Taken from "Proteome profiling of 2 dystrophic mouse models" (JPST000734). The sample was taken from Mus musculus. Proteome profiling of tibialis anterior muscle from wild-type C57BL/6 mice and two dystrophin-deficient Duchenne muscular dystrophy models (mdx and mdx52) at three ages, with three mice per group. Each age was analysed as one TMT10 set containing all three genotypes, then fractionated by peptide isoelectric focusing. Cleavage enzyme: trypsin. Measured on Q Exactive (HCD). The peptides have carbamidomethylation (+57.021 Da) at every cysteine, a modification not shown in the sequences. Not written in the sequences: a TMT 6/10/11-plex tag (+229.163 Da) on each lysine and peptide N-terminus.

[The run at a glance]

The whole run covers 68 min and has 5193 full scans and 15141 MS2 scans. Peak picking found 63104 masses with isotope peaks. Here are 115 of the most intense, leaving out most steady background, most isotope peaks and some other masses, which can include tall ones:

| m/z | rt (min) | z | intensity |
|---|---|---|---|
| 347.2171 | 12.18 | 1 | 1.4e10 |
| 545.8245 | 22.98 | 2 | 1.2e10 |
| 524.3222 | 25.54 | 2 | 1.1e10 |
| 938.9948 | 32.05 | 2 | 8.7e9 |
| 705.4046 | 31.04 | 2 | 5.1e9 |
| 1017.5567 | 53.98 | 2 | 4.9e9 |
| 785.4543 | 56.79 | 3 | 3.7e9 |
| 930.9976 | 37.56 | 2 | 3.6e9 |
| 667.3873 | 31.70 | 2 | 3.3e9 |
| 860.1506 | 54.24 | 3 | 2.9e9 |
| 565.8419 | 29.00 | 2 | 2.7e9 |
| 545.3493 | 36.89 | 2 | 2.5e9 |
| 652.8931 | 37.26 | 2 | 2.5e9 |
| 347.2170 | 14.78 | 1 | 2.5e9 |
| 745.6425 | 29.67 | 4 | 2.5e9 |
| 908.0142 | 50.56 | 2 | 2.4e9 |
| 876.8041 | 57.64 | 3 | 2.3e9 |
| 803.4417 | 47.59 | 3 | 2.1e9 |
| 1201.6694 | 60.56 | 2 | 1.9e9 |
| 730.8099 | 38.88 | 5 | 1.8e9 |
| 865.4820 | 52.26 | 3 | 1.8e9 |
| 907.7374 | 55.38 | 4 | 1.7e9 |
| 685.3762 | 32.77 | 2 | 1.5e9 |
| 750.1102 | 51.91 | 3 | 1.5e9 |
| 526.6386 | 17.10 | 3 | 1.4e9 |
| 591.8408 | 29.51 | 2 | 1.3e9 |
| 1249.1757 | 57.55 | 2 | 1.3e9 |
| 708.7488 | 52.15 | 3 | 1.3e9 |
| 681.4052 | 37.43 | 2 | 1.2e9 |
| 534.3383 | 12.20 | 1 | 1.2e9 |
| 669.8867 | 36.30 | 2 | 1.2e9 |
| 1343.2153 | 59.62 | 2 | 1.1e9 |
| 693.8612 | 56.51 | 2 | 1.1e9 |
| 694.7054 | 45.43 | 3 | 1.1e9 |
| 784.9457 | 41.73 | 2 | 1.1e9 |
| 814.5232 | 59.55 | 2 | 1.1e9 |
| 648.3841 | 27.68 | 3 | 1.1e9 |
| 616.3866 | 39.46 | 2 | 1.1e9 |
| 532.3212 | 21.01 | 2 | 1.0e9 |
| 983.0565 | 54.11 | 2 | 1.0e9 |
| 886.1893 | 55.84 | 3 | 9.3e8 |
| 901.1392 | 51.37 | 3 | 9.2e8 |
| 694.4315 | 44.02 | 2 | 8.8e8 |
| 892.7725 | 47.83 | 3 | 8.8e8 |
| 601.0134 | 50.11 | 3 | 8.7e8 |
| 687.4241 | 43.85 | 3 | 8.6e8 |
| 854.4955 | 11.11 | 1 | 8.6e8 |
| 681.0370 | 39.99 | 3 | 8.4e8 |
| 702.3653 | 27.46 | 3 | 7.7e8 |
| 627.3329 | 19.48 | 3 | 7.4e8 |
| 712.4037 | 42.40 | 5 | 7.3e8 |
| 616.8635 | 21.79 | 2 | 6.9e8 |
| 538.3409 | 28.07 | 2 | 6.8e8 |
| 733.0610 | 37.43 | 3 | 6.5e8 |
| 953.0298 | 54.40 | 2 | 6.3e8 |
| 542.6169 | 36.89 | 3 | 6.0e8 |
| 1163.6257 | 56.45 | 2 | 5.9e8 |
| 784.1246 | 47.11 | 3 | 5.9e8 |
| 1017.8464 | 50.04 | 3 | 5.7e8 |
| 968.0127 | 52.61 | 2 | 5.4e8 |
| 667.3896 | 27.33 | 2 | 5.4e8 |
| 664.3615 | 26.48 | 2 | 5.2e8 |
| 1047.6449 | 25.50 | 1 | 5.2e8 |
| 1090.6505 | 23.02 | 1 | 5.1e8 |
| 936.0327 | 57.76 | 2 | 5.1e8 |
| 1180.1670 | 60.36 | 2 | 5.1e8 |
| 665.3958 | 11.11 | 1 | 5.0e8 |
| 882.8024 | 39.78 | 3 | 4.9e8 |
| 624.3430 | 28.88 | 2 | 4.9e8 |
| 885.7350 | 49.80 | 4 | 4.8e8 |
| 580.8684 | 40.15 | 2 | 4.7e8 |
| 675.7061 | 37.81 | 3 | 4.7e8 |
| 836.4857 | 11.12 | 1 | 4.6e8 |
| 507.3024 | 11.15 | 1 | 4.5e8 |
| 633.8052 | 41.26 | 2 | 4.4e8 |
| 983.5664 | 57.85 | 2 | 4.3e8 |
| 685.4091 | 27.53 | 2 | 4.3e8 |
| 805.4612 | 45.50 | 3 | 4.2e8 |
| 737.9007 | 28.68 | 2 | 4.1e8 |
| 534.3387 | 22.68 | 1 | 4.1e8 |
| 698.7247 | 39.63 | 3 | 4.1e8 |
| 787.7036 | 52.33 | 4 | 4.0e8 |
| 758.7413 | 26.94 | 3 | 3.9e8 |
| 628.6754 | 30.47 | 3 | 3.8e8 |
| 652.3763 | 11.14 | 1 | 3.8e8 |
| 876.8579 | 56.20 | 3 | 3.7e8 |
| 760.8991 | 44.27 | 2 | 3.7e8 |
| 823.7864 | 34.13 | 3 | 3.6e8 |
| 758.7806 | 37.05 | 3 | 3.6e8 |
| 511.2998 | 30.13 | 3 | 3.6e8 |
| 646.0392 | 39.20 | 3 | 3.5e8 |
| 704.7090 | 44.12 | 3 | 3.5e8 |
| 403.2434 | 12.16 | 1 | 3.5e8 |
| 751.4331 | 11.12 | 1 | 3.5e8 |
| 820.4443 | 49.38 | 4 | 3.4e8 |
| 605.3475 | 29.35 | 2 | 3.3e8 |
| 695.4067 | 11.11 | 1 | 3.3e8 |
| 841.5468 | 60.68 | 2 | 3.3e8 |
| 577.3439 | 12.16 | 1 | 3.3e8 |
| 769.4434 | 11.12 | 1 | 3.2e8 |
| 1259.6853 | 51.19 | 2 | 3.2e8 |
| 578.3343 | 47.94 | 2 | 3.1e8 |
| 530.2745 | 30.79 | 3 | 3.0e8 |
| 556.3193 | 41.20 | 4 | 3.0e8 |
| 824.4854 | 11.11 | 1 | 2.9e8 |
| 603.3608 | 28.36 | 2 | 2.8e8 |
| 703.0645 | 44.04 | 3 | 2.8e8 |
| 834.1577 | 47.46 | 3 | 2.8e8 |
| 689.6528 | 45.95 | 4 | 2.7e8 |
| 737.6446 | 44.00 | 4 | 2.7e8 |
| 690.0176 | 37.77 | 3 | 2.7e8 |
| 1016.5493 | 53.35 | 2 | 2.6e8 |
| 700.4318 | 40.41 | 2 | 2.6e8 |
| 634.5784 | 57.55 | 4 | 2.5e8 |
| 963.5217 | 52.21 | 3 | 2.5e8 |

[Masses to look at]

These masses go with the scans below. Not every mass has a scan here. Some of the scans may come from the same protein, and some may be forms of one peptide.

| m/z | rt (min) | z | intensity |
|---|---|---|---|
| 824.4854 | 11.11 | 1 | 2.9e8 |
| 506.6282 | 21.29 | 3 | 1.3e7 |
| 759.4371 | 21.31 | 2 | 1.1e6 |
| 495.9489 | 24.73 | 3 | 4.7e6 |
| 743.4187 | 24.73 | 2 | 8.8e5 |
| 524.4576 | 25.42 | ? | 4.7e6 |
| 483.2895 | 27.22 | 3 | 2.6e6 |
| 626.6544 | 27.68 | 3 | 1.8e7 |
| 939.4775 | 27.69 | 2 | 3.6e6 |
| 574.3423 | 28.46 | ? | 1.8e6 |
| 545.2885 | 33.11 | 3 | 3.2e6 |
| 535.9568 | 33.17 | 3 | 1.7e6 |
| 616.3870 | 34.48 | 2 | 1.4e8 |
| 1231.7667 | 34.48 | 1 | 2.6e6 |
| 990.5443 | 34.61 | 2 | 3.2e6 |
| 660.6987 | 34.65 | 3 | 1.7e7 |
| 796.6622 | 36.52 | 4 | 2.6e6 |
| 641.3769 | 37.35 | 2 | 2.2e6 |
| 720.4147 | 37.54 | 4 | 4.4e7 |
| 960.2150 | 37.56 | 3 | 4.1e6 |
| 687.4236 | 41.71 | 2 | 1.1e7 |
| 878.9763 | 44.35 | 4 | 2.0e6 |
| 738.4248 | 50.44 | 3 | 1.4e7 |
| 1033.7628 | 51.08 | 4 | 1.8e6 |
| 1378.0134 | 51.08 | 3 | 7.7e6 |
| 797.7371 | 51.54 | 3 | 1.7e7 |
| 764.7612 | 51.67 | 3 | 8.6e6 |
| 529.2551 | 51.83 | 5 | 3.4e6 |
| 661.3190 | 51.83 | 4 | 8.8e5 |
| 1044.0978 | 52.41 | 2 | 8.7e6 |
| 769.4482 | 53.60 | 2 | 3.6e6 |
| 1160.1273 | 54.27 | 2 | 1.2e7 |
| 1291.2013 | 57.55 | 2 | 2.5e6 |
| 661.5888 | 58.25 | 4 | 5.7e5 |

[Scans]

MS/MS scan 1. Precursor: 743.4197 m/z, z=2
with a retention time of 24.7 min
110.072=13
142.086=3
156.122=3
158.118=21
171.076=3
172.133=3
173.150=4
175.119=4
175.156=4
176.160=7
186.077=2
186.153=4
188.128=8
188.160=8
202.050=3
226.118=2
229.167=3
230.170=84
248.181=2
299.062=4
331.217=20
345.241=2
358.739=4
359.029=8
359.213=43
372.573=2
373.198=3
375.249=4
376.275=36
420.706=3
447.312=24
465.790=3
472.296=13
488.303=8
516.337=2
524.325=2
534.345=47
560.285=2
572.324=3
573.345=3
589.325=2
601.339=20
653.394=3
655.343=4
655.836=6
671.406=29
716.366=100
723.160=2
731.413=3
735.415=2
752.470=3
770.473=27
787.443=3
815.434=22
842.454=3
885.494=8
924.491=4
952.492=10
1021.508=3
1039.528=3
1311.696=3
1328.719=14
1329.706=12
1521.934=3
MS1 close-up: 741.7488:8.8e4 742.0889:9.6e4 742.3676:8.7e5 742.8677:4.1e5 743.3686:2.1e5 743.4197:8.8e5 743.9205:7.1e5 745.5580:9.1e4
Hits:
1. ELEDVHSAK, confident, 99%
Protein: Elongator complex protein 4 (Elp4, Q9ER73)
Peak assignments:
- y1, 376.275
- y2, 447.312
- y3, 534.345
- y4, 671.406
- y5, 770.473
- y6, 885.494
- b1, 359.213
- b2, 472.296
- b3, 601.339
- b4, 716.366
- b5, 815.434
- b6, 952.492
- b7, 1039.528
- y3-H2O, 516.337
- y4-H2O, 653.394
- b7-H2O, 1021.508
- a1, 331.217
- a3, 573.345
- a5, 787.443
- immonium H, 110.072
- intact tag, 230.170

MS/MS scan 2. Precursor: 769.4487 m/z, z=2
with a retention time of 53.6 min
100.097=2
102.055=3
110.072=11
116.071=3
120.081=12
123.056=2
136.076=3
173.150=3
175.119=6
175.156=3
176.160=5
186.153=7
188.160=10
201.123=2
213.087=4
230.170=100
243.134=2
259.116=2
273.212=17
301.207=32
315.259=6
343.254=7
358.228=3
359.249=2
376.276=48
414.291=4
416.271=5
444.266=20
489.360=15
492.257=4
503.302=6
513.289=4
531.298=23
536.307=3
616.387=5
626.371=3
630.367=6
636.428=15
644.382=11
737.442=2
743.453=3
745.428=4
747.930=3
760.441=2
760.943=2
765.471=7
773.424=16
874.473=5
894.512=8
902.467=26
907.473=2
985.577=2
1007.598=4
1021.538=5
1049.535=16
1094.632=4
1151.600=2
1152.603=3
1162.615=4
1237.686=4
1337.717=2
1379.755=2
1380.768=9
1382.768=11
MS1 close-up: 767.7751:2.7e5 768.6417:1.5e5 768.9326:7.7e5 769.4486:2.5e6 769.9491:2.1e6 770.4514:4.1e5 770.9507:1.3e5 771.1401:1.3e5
Hits:
1. AE[Methyl]SLEEFIK, probable, 90%
Protein: Laminin subunit alpha-2 (Lama2, Q60675)
Peak assignments:
- y1, 376.276
- y2, 489.360
- y3, 636.428
- y4, 765.471
- y5, 894.512
- y6, 1007.598
- y7, 1094.632
- y8, 1237.686
- b1, 301.207
- b2, 444.266
- b3, 531.298
- b4, 644.382
- b5, 773.424
- b6, 902.467
- b7, 1049.535
- b8, 1162.615
- y1-NH3, 359.249
- b3-H2O, 513.289
- b4-H2O, 626.371
- a1, 273.212
- a2, 416.271
- a3, 503.302
- a4, 616.387
- a5, 745.428
- a6, 874.473
- a7, 1021.538
- precursor-H2O++, 760.441
- int(SL), 201.123
- int(LE), 243.134
- immonium E, 102.055
- immonium F, 120.081
- intact tag, 230.170
- precursor-H2O++ isotope, 760.943

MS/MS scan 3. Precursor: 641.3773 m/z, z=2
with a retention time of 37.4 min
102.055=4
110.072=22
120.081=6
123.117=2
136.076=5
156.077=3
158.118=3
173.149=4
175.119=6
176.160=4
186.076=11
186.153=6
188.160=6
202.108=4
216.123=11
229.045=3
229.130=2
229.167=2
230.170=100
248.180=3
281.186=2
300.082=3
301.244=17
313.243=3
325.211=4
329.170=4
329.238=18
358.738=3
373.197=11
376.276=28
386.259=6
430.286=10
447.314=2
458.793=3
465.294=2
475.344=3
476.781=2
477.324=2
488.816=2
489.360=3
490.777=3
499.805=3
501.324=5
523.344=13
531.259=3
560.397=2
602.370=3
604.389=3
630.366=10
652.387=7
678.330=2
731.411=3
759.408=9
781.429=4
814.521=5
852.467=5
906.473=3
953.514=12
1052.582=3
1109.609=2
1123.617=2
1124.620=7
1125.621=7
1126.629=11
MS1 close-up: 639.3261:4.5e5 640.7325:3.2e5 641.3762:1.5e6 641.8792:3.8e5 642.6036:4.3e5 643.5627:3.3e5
Hits:
1. VTAEEFK, confident, 99%
Protein: Peptidyl-prolyl cis-trans isomerase FKBP9 (Fkbp9, Q9Z247)
Peak assignments:
- y1, 376.276
- y2, 523.344
- y3, 652.387
- y4, 781.429
- y5, 852.467
- y6, 953.514
- b1, 329.238
- b2, 430.286
- b3, 501.324
- b4, 630.366
- b5, 759.408
- b6, 906.473
- a1, 301.244
- a4, 602.370
- a5, 731.411
- immonium E, 102.055
- immonium F, 120.081
- intact tag, 230.170

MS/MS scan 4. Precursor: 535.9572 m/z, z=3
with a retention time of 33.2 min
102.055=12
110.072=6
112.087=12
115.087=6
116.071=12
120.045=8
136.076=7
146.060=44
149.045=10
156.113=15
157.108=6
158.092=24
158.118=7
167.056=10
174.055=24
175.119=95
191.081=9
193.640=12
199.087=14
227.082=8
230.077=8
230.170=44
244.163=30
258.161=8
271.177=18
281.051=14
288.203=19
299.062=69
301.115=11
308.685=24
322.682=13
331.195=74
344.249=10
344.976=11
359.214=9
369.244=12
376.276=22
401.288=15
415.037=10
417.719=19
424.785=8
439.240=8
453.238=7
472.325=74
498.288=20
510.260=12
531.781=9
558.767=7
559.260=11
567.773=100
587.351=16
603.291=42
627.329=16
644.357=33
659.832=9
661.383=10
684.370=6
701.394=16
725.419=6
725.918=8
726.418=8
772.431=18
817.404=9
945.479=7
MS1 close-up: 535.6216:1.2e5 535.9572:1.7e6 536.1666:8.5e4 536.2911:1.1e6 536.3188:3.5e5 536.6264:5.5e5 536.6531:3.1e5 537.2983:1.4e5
Hits:
1. REEW[Trp->Kynurenin]ANDALLR, probable, 90%
Protein: Ecto-ADP-ribosyltransferase 3 (Art3, Q8R2G4)
Peak assignments:
- y1, 175.119
- y2, 288.203
- y3, 401.288
- y4, 472.325
- y5, 587.351
- y6, 701.394
- y7, 772.431
- b1++, 193.640
- b2++, 258.161
- b3, 644.357
- b3++, 322.682
- b4++, 417.719
- b5++, 453.238
- b6++, 510.260
- b7++, 567.773
- b8++, 603.291
- b9++, 659.832
- y1-H2O, 157.108
- y1-NH3, 158.092
- y2-NH3, 271.177
- y6-NH3, 684.370
- y8-NH3, 945.479
- b2-NH3, 498.288
- b3-NH3, 627.329
- b4-NH3, 817.404
- b7-H2O++, 558.767
- b7-NH3++, 559.260
- int(ND), 230.077
- int(AND), 301.115
- immonium E, 102.055
- immonium R-NH3, 112.087
- intact tag, 230.170

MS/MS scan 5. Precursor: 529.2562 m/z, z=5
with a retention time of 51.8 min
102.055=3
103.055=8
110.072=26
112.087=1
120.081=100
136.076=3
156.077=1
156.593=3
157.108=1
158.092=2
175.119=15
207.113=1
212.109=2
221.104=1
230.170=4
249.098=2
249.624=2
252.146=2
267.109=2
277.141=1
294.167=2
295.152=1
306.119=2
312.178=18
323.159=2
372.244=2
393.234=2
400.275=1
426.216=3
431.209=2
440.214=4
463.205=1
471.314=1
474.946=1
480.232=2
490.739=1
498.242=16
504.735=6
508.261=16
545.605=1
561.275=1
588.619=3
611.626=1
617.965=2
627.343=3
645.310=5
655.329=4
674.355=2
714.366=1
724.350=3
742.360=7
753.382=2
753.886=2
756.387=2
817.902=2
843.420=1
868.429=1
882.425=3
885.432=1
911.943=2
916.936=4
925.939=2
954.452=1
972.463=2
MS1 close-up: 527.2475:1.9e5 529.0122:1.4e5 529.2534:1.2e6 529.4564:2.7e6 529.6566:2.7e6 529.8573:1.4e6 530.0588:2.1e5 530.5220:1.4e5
Hits:
1. YDFSHEILRDEESFFGEHR, confident, 99%
Protein: Alpha-ketoglutarate-dependent dioxygenase alkB homolog 7, mitochondrial (Alkbh7, Q9D6Z0)
Peak assignments:
- y1, 175.119
- y2, 312.178
- y2++, 156.593
- y4, 498.242
- y4++, 249.624
- y5, 645.310
- y5++, 323.159
- b1, 393.234
- b2, 508.261
- b3, 655.329
- b4, 742.360
- b5++, 440.214
- b6++, 504.735
- b7++, 561.275
- b10++, 753.382
- b11++, 817.902
- b11+++, 545.605
- b12++, 882.425
- b12+++, 588.619
- b13++, 925.939
- y1-H2O, 157.108
- y1-NH3, 158.092
- y2-H2O, 294.167
- y2-NH3, 295.152
- y3-H2O++, 212.109
- y4-H2O, 480.232
- b4-H2O, 724.350
- b5-H2O++, 431.209
- b13-H2O++, 916.936
- a4, 714.366
- int(HE-H2O), 249.098
- int(HE), 267.109
- immonium E, 102.055
- immonium H, 110.072
- immonium R-NH3, 112.087
- immonium F, 120.081
- immonium Y, 136.076
- intact tag, 230.170
- b10++ isotope, 753.886

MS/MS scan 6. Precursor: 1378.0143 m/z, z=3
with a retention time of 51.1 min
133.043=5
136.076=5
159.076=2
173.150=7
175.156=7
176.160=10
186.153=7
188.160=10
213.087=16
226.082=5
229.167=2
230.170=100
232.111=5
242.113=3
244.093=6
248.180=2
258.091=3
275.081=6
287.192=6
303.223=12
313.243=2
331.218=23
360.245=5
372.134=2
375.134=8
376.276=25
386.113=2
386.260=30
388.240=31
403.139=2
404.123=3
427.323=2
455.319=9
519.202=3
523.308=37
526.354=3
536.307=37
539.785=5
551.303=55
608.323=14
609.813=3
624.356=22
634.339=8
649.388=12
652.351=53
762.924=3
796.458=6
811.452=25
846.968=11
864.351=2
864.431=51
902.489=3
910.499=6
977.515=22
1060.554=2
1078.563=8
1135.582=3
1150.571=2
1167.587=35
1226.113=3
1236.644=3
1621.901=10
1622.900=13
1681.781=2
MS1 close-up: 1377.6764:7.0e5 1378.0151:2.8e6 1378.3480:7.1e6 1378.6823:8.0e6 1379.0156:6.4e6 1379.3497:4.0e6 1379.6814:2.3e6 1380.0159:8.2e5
Hits:
1. TGYTPDITGTACVDLNECNQAPKPCNFICK, confident, 99%
Protein: Fibrillin-1 (Fbn1, Q61554)
Peak assignments:
- y1, 376.276
- y2, 536.307
- y3, 649.388
- y4, 796.458
- y5, 910.499
- y7, 1167.587
- y8++, 762.924
- y9, 1621.901
- y9++, 811.452
- y10++, 846.968
- y16++, 1226.113
- b1, 331.218
- b2, 388.240
- b3, 551.303
- b4, 652.351
- b6, 864.431
- b7, 977.515
- b8, 1078.563
- b9, 1135.582
- b14, 1681.781
- y11-NH3++, 902.489
- b4-H2O, 634.339
- b8-H2O, 1060.554
- a1, 303.223
- a2, 360.245
- a3, 523.308
- a4, 624.356
- int(TG), 159.076
- int(PD), 213.087
- int(NE-H2O), 226.082
- int(NE), 244.093
- int(PC), 258.091
- int(CN), 275.081
- int(PCN), 372.134
- int(CVD), 375.134
- int(NEC-H2O), 386.113
- int(CNQ), 403.139
- int(NEC), 404.123
- int(PK-CO), 427.323
- int(PK), 455.319
- int(PCNF), 519.202
- int(APK), 526.354
- immonium C(cam), 133.043
- immonium Y, 136.076
- intact tag, 230.170
- y9 isotope, 1622.900

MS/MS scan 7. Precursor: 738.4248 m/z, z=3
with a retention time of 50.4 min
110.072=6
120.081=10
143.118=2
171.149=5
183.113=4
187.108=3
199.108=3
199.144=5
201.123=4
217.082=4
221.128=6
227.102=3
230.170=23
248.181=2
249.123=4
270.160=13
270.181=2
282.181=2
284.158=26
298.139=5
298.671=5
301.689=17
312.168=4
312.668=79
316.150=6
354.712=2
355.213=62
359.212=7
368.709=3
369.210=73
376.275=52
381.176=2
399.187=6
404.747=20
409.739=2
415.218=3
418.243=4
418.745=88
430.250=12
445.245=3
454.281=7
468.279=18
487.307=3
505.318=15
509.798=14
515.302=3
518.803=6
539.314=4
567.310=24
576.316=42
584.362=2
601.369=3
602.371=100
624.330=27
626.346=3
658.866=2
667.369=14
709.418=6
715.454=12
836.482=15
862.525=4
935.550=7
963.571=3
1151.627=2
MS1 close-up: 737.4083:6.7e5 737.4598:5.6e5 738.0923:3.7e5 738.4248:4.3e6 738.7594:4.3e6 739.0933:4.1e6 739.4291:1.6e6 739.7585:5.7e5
Hits:
1. EAHGIVVTDVTFLPEK, confident, 99%
Protein: Guanine nucleotide-exchange factor SEC12 (Preb, Q9WUQ2)
Peak assignments:
- y1, 376.275
- y2, 505.318
- y3, 602.371
- y3++, 301.689
- y4, 715.454
- y5, 862.525
- y6, 963.571
- b1, 359.212
- b2, 430.250
- b3, 567.310
- b3++, 284.158
- b4, 624.330
- b4++, 312.668
- b5++, 369.210
- b6, 836.482
- b6++, 418.745
- b7, 935.550
- b7++, 468.279
- b8++, 518.803
- b9, 1151.627
- b9++, 576.316
- y2-H2O, 487.307
- y3-H2O, 584.362
- b6-H2O++, 409.739
- b8-H2O++, 509.798
- b11-H2O++, 667.369
- a3, 539.314
- int(VV-CO), 171.149
- int(VT-H2O), 183.113
- int(PE-CO), 199.108
- int(VV), 199.144
- int(VT), 201.123
- int(TD), 217.082
- int(TF-CO), 221.128
- int(PE), 227.102
- int(TF), 249.123
- int(GIV), 270.181
- int(VTD-H2O), 298.139
- int(VTD), 316.150
- int(VVTD), 415.218
- immonium H, 110.072
- immonium F, 120.081
- intact tag, 230.170

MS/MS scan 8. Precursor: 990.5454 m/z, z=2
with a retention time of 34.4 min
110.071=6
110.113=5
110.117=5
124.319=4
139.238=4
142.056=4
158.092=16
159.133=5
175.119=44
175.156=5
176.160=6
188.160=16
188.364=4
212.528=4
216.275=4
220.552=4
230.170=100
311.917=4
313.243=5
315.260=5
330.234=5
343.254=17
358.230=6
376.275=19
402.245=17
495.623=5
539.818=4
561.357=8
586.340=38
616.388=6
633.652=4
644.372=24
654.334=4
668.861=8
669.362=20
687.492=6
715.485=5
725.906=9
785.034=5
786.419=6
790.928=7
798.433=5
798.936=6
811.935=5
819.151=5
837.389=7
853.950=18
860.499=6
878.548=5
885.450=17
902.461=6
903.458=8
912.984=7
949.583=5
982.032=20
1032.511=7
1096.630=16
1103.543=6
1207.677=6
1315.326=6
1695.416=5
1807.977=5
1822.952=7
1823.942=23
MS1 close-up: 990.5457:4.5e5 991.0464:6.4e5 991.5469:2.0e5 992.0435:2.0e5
Hits:
1. QKYAEEELEQVR, confident, 99%
Protein: Stromal interaction molecule 1 (Stim1, P70302)
Peak assignments:
- y1, 175.119
- y3, 402.245
- y5, 644.372
- y7, 902.461
- y11++, 811.935
- b1, 358.230
- b2, 715.485
- b3, 878.548
- b4, 949.583
- b6, 1207.677
- b7++, 668.861
- b10++, 853.950
- y1-NH3, 158.092
- a1, 330.234
- a2, 687.492
- precursor-NH3++, 982.032
- intact tag, 230.170

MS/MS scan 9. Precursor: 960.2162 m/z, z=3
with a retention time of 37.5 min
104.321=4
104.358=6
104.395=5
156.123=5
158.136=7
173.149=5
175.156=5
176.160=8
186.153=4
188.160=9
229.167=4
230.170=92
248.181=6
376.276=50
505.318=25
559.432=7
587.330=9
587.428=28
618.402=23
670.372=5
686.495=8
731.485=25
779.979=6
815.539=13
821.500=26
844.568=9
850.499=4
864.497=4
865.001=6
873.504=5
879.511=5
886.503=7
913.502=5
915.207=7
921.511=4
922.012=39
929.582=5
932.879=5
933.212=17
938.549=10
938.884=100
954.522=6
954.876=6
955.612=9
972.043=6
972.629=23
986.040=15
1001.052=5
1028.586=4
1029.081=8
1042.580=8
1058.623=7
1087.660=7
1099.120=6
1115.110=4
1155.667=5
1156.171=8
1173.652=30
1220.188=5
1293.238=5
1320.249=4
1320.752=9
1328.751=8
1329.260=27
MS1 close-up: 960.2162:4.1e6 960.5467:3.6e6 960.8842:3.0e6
Hits:
1. KVENEDM[Oxidation]NKDQILLEK, confident, 99%
Protein: Septin-2 (Septin2, P42208)
Peak assignments:
- y1, 376.276
- y2, 505.318
- y3, 618.402
- y4, 731.485
- y5, 844.568
- y6, 972.629
- y7, 1087.660
- y9++, 779.979
- b1, 587.428
- b2, 686.495
- b3, 815.539
- b4, 929.582
- b5, 1058.623
- b6, 1173.652
- b6++, 587.330
- a1, 559.432
- precursor-CH4SO+++, 938.884
- intact tag, 230.170

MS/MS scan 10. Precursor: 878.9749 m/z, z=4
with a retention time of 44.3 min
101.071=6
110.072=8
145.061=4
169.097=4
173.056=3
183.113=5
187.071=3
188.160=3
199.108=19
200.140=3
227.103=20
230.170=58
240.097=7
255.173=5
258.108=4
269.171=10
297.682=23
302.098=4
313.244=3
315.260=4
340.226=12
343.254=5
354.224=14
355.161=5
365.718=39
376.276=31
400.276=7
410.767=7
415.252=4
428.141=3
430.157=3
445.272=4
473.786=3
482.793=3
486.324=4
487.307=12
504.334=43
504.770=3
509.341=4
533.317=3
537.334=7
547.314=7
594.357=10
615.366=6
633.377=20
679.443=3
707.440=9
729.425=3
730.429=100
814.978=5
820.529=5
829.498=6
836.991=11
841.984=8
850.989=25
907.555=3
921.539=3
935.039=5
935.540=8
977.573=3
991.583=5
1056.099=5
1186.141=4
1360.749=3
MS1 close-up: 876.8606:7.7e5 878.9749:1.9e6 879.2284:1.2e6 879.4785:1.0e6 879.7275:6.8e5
Hits:
1. LGHGLLSGEYSKPALESGDGEQVPEQK, confident, 99%
Protein: Ubiquitin carboxyl-terminal hydrolase 5 (Usp5, P56399)
Peak assignments:
- y1, 376.276
- y2, 504.334
- y3, 633.377
- y4, 730.429
- y4++, 365.718
- y5, 829.498
- y5++, 415.252
- b1, 343.254
- b2, 400.276
- b3, 537.334
- b3++, 269.171
- b4, 594.357
- b4++, 297.682
- b5, 707.440
- b5++, 354.224
- b6, 820.529
- b6++, 410.767
- b7, 907.555
- b8++, 482.793
- b9++, 547.314
- b12++, 850.989
- b14++, 935.039
- b15++, 991.583
- b16++, 1056.099
- y2-H2O, 486.324
- y2-NH3, 487.307
- y3-H2O, 615.366
- b7-H2O++, 445.272
- b8-H2O++, 473.786
- b12-H2O++, 841.984
- a1, 315.260
- a3, 509.341
- a5, 679.443
- int(SG), 145.061
- int(PA), 169.097
- int(GD), 173.056
- int(GE), 187.071
- int(PE-CO), 199.108
- int(PE), 227.103
- int(EQ-H2O), 240.097
- int(EQ), 258.108
- int(DGE), 302.098
- int(PEQ), 355.161
- int(DGEQ), 430.157
- immonium Q, 101.071
- immonium H, 110.072
- intact tag, 230.170
- b14++ isotope, 935.540

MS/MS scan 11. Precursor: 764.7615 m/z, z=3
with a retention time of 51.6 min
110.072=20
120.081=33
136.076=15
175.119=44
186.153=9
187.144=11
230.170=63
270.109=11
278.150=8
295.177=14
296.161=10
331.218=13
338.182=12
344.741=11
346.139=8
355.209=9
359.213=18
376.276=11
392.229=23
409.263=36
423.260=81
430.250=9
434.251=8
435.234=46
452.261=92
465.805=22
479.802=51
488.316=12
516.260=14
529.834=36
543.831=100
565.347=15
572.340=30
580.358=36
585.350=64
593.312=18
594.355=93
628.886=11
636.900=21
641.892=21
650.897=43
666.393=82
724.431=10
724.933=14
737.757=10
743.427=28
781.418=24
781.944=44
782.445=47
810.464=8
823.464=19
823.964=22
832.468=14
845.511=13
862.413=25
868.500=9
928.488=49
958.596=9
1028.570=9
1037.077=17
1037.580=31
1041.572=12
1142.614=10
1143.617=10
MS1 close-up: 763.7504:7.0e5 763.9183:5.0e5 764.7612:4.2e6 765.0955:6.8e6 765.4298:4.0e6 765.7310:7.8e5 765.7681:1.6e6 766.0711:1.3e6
Hits:
1. EKELQTIFDTLPPM[Oxidation]R, confident, 99%
Protein: Dystrophin (Dmd, P11531)
Peak assignments:
- y1, 175.119
- y4, 516.260
- b1, 359.213
- b3, 845.511
- b3++, 423.260
- b4, 958.596
- b4++, 479.802
- b5++, 543.831
- b6++, 594.355
- b7++, 650.897
- b8++, 724.431
- b9++, 781.944
- b10++, 832.468
- y3-CH4SO, 355.209
- y4-CH4SO, 452.261
- y5-CH4SO, 565.347
- y6-CH4SO, 666.393
- y7-CH4SO, 781.418
- y8-CH4SO, 928.488
- y9-CH4SO, 1041.572
- y10-CH4SO, 1142.614
- b6-H2O++, 585.350
- b7-H2O++, 641.892
- b10-H2O++, 823.464
- a1, 331.218
- precursor-CH4SO+++, 743.427
- immonium F, 120.081
- intact tag, 230.170
- b8++ isotope, 724.933
- b9++ isotope, 782.445
- b10-H2O++ isotope, 823.964
- y10-CH4SO isotope, 1143.617

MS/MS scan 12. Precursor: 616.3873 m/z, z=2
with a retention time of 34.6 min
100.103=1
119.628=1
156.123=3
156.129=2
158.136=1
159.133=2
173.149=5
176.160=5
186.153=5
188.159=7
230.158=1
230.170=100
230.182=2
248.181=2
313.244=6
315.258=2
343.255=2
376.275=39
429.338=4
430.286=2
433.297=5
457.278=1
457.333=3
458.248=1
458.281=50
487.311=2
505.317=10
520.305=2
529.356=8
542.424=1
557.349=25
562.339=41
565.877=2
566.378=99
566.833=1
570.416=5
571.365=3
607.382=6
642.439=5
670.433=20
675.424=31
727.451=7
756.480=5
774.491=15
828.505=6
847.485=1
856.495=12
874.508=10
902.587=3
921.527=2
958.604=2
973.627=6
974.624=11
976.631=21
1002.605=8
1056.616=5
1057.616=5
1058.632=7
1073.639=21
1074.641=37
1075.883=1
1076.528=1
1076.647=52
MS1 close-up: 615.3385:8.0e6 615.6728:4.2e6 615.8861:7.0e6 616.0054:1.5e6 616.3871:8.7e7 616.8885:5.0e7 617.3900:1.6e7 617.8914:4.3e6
Hits:
1. N[Deamidated]LVLGEK, probable, 95%
Protein: Ribosome assembly protein METTL17, mitochondrial (Mettl17, Q3U2U7)
Peak assignments:
- y1, 376.275
- y2, 505.317
- y3, 562.339
- y4, 675.424
- y5, 774.491
- b2, 458.281
- b3, 557.349
- b4, 670.433
- b5, 727.451
- b6, 856.495
- y2-H2O, 487.311
- y5-H2O, 756.480
- a2, 430.286
- a3, 529.356
- a4, 642.439
- a6, 828.505
- precursor-H2O++, 607.382
- intact tag, 230.170

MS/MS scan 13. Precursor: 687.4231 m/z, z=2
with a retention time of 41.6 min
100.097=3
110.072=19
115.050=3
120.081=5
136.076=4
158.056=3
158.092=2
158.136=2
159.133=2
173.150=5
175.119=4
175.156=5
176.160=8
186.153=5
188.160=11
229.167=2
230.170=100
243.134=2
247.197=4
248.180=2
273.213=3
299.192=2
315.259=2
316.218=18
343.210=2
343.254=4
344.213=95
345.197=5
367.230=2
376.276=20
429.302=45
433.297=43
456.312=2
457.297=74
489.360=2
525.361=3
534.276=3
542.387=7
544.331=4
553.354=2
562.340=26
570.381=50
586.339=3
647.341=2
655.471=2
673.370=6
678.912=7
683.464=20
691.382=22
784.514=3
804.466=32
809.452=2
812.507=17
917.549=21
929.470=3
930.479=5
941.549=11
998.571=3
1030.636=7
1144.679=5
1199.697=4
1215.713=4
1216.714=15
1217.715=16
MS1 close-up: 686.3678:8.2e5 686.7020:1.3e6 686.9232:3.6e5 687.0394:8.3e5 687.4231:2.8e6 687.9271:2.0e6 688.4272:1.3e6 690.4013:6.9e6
Hits:
1. NIILEEGK, confident, 99%
Protein: Cofilin-1 (Cfl1, P18760)
Peak assignments:
- y1, 376.276
- y2, 433.297
- y3, 562.340
- y4, 691.382
- y5, 804.466
- y6, 917.549
- y7, 1030.636
- b1, 344.213
- b2, 457.297
- b3, 570.381
- b4, 683.464
- b5, 812.507
- b6, 941.549
- b7, 998.571
- y3-H2O, 544.331
- y4-H2O, 673.370
- b3-NH3, 553.354
- a1, 316.218
- a2, 429.302
- a3, 542.387
- a4, 655.471
- a5, 784.514
- precursor-NH3++, 678.912
- int(LE), 243.134
- intact tag, 230.170

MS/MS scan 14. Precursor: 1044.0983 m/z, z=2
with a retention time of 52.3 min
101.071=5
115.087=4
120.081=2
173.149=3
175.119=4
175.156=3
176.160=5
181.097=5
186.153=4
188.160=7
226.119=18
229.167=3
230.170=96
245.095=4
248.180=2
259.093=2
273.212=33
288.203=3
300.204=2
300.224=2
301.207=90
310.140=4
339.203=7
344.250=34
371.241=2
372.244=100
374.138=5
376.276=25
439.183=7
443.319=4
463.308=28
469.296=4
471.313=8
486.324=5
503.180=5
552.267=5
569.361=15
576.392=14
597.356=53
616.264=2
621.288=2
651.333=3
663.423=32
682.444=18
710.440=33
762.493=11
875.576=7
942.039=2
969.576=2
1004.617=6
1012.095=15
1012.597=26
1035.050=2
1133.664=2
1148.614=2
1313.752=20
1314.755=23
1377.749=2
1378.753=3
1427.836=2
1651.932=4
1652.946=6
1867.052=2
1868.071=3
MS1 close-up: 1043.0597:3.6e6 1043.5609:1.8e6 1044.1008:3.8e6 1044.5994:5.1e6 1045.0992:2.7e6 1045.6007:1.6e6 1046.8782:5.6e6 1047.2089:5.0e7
Hits:
1. AAPQLPM[Oxidation]EELVSLSK, confident, 99%
Protein: Afamin (Afm, O89020)
Peak assignments:
- y1, 376.276
- y2, 463.308
- y3, 576.392
- y4, 663.423
- y5, 762.493
- y6, 875.576
- y7, 1004.617
- y8, 1133.664
- y10, 1377.749
- b1, 301.207
- b2, 372.244
- b3, 469.296
- b4, 597.356
- b5, 710.440
- y10-CH4SO, 1313.752
- b9-CH4SO, 1148.614
- a1, 273.212
- a2, 344.250
- a4, 569.361
- a5, 682.444
- precursor-CH4SO++, 1012.095
- int(PQ), 226.119
- int(PM[Oxidation]), 245.095
- int(EE), 259.093
- int(PQL), 339.203
- int(PM[Oxidation]E), 374.138
- int(PM[Oxidation]EE), 503.180
- int(PM[Oxidation]EEL), 616.264
- immonium Q, 101.071
- intact tag, 230.170
- precursor-CH4SO++ isotope, 1012.597
- y10-CH4SO isotope, 1314.755
- y10 isotope, 1378.753

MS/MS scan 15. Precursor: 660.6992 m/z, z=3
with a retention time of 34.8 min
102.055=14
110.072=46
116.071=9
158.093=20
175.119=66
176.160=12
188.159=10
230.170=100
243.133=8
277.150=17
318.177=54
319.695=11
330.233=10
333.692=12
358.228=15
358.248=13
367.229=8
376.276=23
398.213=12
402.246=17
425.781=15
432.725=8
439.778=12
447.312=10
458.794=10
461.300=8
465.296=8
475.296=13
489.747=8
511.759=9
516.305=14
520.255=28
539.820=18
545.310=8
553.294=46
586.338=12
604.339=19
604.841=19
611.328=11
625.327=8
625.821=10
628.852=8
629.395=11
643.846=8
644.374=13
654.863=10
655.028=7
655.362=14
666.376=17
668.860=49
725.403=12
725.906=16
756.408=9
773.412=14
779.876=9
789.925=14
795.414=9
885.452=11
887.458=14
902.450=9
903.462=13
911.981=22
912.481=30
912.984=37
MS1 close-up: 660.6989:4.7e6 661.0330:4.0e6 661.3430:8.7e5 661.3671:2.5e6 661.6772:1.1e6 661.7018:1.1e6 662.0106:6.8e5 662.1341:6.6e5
Same neutral mass as scan 8, at another charge and at about the same time. Recurring here: that scan's b1, b7++, y1, y3, y5 and y7.
Hits:
1. QKYAEEELEQVR, confident, 99%
Protein: Stromal interaction molecule 1 (Stim1, P70302)
Peak assignments:
- y1, 175.119
- y3, 402.246
- y5, 644.374
- y6, 773.412
- y7, 902.450
- b1, 358.228
- b2++, 358.248
- b3++, 439.778
- b4++, 475.296
- b5++, 539.820
- b6++, 604.339
- b7++, 668.860
- b8++, 725.403
- b9++, 789.925
- y1-NH3, 158.093
- a1, 330.233
- precursor-NH3+++, 655.028
- immonium E, 102.055
- intact tag, 230.170
- b6++ isotope, 604.841
- precursor-NH3+++ isotope, 655.362
- b8++ isotope, 725.906

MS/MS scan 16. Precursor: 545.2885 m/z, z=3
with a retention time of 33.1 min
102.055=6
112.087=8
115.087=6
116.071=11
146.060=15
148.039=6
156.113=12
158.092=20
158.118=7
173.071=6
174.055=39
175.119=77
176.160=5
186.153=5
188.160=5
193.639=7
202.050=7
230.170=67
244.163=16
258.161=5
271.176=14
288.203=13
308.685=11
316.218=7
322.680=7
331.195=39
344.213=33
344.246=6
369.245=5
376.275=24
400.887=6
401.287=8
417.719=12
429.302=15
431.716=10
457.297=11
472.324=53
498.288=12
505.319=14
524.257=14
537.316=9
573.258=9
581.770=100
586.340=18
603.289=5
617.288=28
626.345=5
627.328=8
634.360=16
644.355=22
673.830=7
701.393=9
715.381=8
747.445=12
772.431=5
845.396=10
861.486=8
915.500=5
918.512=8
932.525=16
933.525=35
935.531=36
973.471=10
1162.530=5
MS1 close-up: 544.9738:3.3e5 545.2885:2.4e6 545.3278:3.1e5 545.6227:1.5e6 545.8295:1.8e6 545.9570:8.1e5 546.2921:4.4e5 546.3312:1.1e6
Against scan 4, this peptide measures about 27.99 Da heavier. The peaks in common include scan 4's b3, b3++, y1, y2, y3, y4, y6 and y7. Moved by the same mass, divided by the ion's charge: that scan's b4++ to 431.716, b6++ to 524.257, b7++ to 581.770, b8++ to 617.288, b9++ to 673.830.
Hits:
1. REEW[Dioxidation]ANDALLR, probable, 90%
Protein: Ecto-ADP-ribosyltransferase 3 (Art3, Q8R2G4)
Peak assignments:
- y1, 175.119
- y2, 288.203
- y3, 401.287
- y4, 472.324
- y6, 701.393
- y7, 772.431
- b1++, 193.639
- b2++, 258.161
- b3, 644.355
- b3++, 322.680
- b4++, 431.716
- b6++, 524.257
- b7, 1162.530
- b7++, 581.770
- b8++, 617.288
- b9++, 673.830
- y1-NH3, 158.092
- y2-NH3, 271.176
- y8-NH3, 973.471
- b2-NH3, 498.288
- b3-H2O, 626.345
- b3-NH3, 627.328
- b4-NH3, 845.396
- b7-NH3++, 573.258
- immonium E, 102.055
- immonium R-NH3, 112.087
- intact tag, 230.170

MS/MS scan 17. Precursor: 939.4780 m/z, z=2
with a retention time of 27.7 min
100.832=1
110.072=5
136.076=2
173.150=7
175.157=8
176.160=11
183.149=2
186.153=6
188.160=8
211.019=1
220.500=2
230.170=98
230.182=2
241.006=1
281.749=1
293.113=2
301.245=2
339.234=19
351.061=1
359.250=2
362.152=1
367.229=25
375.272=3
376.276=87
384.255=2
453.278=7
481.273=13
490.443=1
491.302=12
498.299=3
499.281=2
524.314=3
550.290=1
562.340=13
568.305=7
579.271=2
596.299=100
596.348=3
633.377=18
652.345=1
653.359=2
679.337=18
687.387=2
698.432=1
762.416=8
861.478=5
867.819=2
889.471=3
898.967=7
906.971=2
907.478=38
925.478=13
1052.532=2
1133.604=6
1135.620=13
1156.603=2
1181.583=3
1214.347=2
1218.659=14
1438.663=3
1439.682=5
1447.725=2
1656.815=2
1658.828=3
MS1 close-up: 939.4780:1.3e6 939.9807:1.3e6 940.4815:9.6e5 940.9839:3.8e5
Hits:
1. HNDM[Oxidation]PIYEAADK, confident, 99%
Protein: E3 ubiquitin-protein ligase UBR4 (Ubr4, A2AN08)
Peak assignments:
- y1, 376.276
- y2, 491.302
- y3, 562.340
- y4, 633.377
- y5, 762.416
- y6, 925.478
- y8, 1135.620
- b1, 367.229
- b2, 481.273
- b3, 596.299
- y1-NH3, 359.250
- y6-H2O, 907.478
- y9-CH4SO, 1218.659
- y11-CH4SO, 1447.725
- b3-NH3, 579.271
- b4-CH4SO, 679.337
- b6-CH4SO, 889.471
- b7-CH4SO, 1052.532
- b8-CH4SO, 1181.583
- a1, 339.234
- a2, 453.278
- int(YE), 293.113
- immonium H, 110.072
- immonium Y, 136.076
- intact tag, 230.170

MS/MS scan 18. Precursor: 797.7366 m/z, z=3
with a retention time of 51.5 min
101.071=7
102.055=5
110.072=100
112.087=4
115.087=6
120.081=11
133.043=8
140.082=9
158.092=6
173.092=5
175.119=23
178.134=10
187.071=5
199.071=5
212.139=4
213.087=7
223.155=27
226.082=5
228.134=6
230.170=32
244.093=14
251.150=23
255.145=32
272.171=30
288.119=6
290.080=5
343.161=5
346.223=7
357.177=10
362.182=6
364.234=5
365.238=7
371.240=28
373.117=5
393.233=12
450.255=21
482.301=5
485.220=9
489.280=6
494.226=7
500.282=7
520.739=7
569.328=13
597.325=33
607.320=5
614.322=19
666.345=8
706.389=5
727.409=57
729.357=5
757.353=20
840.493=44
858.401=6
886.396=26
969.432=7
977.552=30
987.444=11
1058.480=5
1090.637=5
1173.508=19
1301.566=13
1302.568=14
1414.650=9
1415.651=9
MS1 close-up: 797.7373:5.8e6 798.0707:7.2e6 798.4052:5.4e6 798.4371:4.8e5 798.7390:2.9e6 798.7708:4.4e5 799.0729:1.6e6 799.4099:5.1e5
Hits:
1. YGFCETADQLHILNEVPR, confident, 99%
Protein: Complement component C8 gamma chain (C8g, Q8VCG4)
Peak assignments:
- y1, 175.119
- y2, 272.171
- y3, 371.240
- y4, 500.282
- y5, 614.322
- y6, 727.409
- y7, 840.493
- y8, 977.552
- y8++, 489.280
- y9, 1090.637
- b1, 393.233
- b2, 450.255
- b3, 597.325
- b4, 757.353
- b5, 886.396
- b6, 987.444
- b7, 1058.480
- b8, 1173.508
- b9, 1301.566
- b10, 1414.650
- y1-NH3, 158.092
- y2-NH3, 255.145
- b6-H2O, 969.432
- a1, 365.238
- a3, 569.328
- a4, 729.357
- a5, 858.401
- int(TA), 173.092
- int(AD), 187.071
- int(LH-CO), 223.155
- int(LN), 228.134
- int(DQ), 244.093
- int(LH), 251.150
- int(TAD), 288.119
- int(CE), 290.080
- int(NEV), 343.161
- int(DQL), 357.177
- int(LHI), 364.234
- immonium Q, 101.071
- immonium E, 102.055
- immonium H, 110.072
- immonium R-NH3, 112.087
- immonium F, 120.081
- immonium C(cam), 133.043
- intact tag, 230.170
- b9 isotope, 1302.568
- b10 isotope, 1415.651

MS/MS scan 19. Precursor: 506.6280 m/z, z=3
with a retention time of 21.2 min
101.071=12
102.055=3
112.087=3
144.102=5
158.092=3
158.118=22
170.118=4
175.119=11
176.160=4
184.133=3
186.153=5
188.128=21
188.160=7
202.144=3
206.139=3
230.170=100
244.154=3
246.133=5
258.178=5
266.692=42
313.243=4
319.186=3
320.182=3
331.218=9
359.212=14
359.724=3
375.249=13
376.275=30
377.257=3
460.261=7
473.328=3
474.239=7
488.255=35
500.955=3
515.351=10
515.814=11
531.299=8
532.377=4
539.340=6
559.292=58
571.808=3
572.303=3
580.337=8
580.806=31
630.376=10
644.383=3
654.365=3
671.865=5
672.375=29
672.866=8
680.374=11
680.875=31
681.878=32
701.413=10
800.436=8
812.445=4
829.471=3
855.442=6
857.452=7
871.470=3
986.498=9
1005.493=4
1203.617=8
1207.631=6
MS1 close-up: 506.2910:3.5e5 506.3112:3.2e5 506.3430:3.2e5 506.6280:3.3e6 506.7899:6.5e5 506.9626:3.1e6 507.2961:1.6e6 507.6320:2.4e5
Hits:
1. EEALQADRK, confident, 99%
Protein: E3 ubiquitin-protein ligase UBR4 (Ubr4, A2AN08)
Peak assignments:
- y1, 376.275
- y2, 532.377
- y2++, 266.692
- y4++, 359.724
- y7++, 515.814
- y8++, 580.337
- b1, 359.212
- b2, 488.255
- b3, 559.292
- b4, 672.375
- b5, 800.436
- b6, 871.470
- b7, 986.498
- b8++, 571.808
- y2-NH3, 515.351
- y2-NH3++, 258.178
- y3-NH3, 630.376
- y4-NH3, 701.413
- y5-NH3, 829.471
- b4-H2O, 654.365
- a1, 331.218
- a2, 460.261
- a3, 531.299
- a4, 644.383
- precursor-NH3+++, 500.955
- immonium Q, 101.071
- immonium E, 102.055
- immonium R-NH3, 112.087
- intact tag, 230.170

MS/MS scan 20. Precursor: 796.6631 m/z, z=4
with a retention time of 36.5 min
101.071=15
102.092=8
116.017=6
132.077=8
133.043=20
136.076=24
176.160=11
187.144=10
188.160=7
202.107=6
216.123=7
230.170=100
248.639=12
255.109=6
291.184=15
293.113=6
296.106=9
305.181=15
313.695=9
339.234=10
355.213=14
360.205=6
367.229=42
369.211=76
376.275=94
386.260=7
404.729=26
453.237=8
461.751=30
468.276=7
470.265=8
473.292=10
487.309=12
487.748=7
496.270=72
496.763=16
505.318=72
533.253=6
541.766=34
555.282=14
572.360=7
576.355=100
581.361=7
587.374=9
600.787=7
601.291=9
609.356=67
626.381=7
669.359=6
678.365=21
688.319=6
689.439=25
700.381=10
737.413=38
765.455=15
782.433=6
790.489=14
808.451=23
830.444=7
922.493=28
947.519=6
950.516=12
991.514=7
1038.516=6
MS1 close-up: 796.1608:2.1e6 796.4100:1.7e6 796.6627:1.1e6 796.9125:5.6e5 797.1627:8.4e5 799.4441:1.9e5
Hits:
1. HELQANCYEEVKDRCTLAEK via the M+3 peak, probable, 85%
Protein: Cofilin-1 (Cfl1, P18760)
Peak assignments:
- y1, 376.275
- y2, 505.318
- y3, 576.355
- y4, 689.439
- y5, 790.489
- y6, 950.516
- y13+++, 700.381
- b1, 367.229
- b2, 496.270
- b2++, 248.639
- b3, 609.356
- b3++, 305.181
- b4, 737.413
- b4++, 369.211
- b5, 808.451
- b5++, 404.729
- b6, 922.493
- b6++, 461.751
- b7++, 541.766
- y2-H2O, 487.309
- b4-H2O++, 360.205
- b6-NH3++, 453.237
- b7-NH3++, 533.253
- a1, 339.234
- a2, 468.276
- a3, 581.361
- int(YE), 293.113
- int(KD), 473.292
- int(VKD), 572.360
- immonium Q, 101.071
- immonium C(cam), 133.043
- immonium Y, 136.076
- intact tag, 230.170

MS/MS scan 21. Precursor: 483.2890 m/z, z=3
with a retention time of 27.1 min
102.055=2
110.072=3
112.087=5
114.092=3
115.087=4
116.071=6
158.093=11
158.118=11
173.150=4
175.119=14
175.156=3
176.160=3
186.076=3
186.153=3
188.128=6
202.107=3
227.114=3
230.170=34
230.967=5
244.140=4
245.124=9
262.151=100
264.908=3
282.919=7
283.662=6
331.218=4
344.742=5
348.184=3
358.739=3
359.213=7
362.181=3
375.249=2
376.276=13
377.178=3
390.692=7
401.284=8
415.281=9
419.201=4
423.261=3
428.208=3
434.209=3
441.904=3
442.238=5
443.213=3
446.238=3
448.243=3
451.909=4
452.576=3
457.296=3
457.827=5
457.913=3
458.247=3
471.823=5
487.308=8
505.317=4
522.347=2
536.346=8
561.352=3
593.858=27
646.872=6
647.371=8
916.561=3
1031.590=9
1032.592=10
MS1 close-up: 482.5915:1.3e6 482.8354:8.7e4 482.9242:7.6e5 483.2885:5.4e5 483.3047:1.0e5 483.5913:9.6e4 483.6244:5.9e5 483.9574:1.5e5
Hits:
1. EKLLEDSR, confident, 99%
Protein: Dystrophin (Dmd, P11531)
Peak assignments:
- y1, 175.119
- y2, 262.151
- y3, 377.178
- b1, 359.213
- b2++, 358.739
- b3++, 415.281
- b4++, 471.823
- b5++, 536.346
- b6++, 593.858
- y1-NH3, 158.093
- y2-H2O, 244.140
- y2-NH3, 245.124
- a1, 331.218
- immonium E, 102.055
- immonium R-NH3, 112.087
- intact tag, 230.170

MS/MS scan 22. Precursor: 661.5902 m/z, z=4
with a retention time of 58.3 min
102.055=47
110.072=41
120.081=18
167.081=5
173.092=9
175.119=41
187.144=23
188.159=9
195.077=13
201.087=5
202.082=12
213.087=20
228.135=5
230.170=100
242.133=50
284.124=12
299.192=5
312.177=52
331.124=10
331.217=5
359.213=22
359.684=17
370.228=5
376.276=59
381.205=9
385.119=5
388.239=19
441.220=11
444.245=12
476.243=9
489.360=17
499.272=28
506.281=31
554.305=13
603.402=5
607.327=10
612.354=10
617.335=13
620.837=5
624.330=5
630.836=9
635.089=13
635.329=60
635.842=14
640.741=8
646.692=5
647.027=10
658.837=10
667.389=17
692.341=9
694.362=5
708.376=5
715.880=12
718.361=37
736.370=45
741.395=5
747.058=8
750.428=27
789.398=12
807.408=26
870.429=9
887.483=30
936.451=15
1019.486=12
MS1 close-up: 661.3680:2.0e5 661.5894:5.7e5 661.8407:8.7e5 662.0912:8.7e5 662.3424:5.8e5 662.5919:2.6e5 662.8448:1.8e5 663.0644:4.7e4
Hits:
1. EFETAETLLNSEVHM[Oxidation]LLEHR, confident, 99%
Protein: DNA-directed RNA polymerase II subunit RPB4 (Polr2d, Q9D7M8)
Peak assignments:
- y1, 175.119
- y2, 312.177
- y3, 441.220
- y4, 554.305
- y5, 667.389
- y7++, 476.243
- b1, 359.213
- b2, 506.281
- b3, 635.329
- b4, 736.370
- b5, 807.408
- b6, 936.451
- y6-CH4SO, 750.428
- y7-CH4SO, 887.483
- y7-CH4SO++, 444.245
- b4-H2O, 718.361
- b5-H2O, 789.398
- b7-H2O, 1019.486
- a1, 331.217
- a3, 607.327
- a4, 708.376
- int(NSE), 331.124
- immonium E, 102.055
- immonium H, 110.072
- immonium F, 120.081
- intact tag, 230.170

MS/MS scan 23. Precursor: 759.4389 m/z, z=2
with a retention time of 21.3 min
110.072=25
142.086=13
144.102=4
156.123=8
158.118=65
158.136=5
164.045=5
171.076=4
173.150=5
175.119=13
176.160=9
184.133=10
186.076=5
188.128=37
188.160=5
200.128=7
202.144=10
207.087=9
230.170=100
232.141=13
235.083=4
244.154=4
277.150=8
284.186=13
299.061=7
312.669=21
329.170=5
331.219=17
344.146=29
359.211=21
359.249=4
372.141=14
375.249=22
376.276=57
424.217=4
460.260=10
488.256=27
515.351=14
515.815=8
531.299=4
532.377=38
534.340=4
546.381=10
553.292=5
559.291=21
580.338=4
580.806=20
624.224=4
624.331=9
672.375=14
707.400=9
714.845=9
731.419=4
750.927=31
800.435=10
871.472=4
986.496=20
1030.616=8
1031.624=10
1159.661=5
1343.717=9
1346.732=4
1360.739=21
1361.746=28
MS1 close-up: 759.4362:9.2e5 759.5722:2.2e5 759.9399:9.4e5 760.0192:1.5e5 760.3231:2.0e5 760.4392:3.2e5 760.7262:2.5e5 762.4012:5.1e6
The same neutral mass as scan 19, at another charge and at about the same time. Shared peaks include that scan's b4, b5, b6, b7, y1, y2, y7++ and y8++.
Hits:
1. EEALQADRK, confident, 99%
Protein: E3 ubiquitin-protein ligase UBR4 (Ubr4, A2AN08)
Peak assignments:
- y1, 376.276
- y2, 532.377
- y7, 1030.616
- y7++, 515.815
- y8, 1159.661
- y8++, 580.338
- b1, 359.211
- b2, 488.256
- b3, 559.291
- b4, 672.375
- b5, 800.435
- b6, 871.472
- b7, 986.496
- y1-NH3, 359.249
- y2-NH3, 515.351
- a1, 331.219
- a2, 460.260
- a3, 531.299
- precursor-NH3++, 750.927
- intact tag, 230.170
- y7 isotope, 1031.624

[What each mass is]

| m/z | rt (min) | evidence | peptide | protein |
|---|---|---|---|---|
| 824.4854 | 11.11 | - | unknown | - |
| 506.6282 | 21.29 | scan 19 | EEALQADRK | Ubr4 |
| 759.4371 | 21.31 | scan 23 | EEALQADRK | Ubr4 |
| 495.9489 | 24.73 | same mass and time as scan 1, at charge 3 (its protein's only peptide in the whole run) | ELEDVHSAK | Elp4 (rests on one peptide) |
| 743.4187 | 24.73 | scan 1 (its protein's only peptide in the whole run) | ELEDVHSAK | Elp4 (rests on one peptide) |
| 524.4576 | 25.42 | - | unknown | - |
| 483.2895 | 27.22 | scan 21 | EKLLEDSR | Dmd |
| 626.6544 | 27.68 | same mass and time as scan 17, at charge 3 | HNDM[Oxidation]PIYEAADK | Ubr4 |
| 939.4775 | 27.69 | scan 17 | HNDM[Oxidation]PIYEAADK | Ubr4 |
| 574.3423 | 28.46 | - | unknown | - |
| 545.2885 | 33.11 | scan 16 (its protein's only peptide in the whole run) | REEW[Dioxidation]ANDALLR | Art3 (rests on one peptide) |
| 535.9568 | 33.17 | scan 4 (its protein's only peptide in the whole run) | REEW[Trp->Kynurenin]ANDALLR | Art3 (rests on one peptide) |
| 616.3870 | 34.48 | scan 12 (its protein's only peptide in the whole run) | N[Deamidated]LVLGEK | Mettl17 (rests on one peptide) |
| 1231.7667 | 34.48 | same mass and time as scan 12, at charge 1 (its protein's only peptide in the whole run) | N[Deamidated]LVLGEK | Mettl17 (rests on one peptide) |
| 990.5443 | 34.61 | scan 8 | QKYAEEELEQVR | Stim1 |
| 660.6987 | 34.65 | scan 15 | QKYAEEELEQVR | Stim1 |
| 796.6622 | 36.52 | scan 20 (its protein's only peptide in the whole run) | HELQANCYEEVKDRCTLAEK via the M+3 peak | Cfl1 (rests on one peptide) |
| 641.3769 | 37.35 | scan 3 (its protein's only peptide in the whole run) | VTAEEFK | Fkbp9 (rests on one peptide) |
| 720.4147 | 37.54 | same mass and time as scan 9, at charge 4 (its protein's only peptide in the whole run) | KVENEDM[Oxidation]NKDQILLEK | Septin2 (rests on one peptide) |
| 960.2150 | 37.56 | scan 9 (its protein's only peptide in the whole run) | KVENEDM[Oxidation]NKDQILLEK | Septin2 (rests on one peptide) |
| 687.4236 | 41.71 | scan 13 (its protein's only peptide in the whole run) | NIILEEGK | Cfl1 (rests on one peptide) |
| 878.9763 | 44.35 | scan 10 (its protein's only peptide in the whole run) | LGHGLLSGEYSKPALESGDGEQVPEQK | Usp5 (rests on one peptide) |
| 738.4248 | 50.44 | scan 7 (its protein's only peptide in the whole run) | EAHGIVVTDVTFLPEK | Preb (rests on one peptide) |
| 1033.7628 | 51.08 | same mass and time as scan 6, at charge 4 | TGYTPDITGTACVDLNECNQAPKPCNFICK | Fbn1 |
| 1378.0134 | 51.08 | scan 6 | TGYTPDITGTACVDLNECNQAPKPCNFICK | Fbn1 |
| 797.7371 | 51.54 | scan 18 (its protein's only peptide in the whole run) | YGFCETADQLHILNEVPR | C8g (rests on one peptide) |
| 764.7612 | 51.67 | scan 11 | EKELQTIFDTLPPM[Oxidation]R | Dmd |
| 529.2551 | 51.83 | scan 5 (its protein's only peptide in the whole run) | YDFSHEILRDEESFFGEHR | Alkbh7 (rests on one peptide) |
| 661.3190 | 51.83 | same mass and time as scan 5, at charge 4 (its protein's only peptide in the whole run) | YDFSHEILRDEESFFGEHR | Alkbh7 (rests on one peptide) |
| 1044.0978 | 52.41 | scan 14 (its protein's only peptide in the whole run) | AAPQLPM[Oxidation]EELVSLSK | Afm (rests on one peptide) |
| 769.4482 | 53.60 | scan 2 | AE[Methyl]SLEEFIK | Lama2 |
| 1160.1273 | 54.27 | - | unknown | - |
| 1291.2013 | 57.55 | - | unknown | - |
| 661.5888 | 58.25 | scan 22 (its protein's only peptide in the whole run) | EFETAETLLNSEVHM[Oxidation]LLEHR | Polr2d (rests on one peptide) |

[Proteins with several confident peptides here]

- Scans 11 and 21: 2 peptides of Dystrophin (Dmd, P11531). These scans cover residues 931-945 and 2715-2722 of its 3678 residues.
- Scans 13 and 20: 2 peptides of Cofilin-1 (Cfl1, P18760). These scans cover residues 46-53 and 133-152 of its 166 residues.
- Scans 17, 19 and 23: 2 peptides of E3 ubiquitin-protein ligase UBR4 (Ubr4, A2AN08). These scans cover residues 2390-2398 and 5126-5137 of its 5180 residues.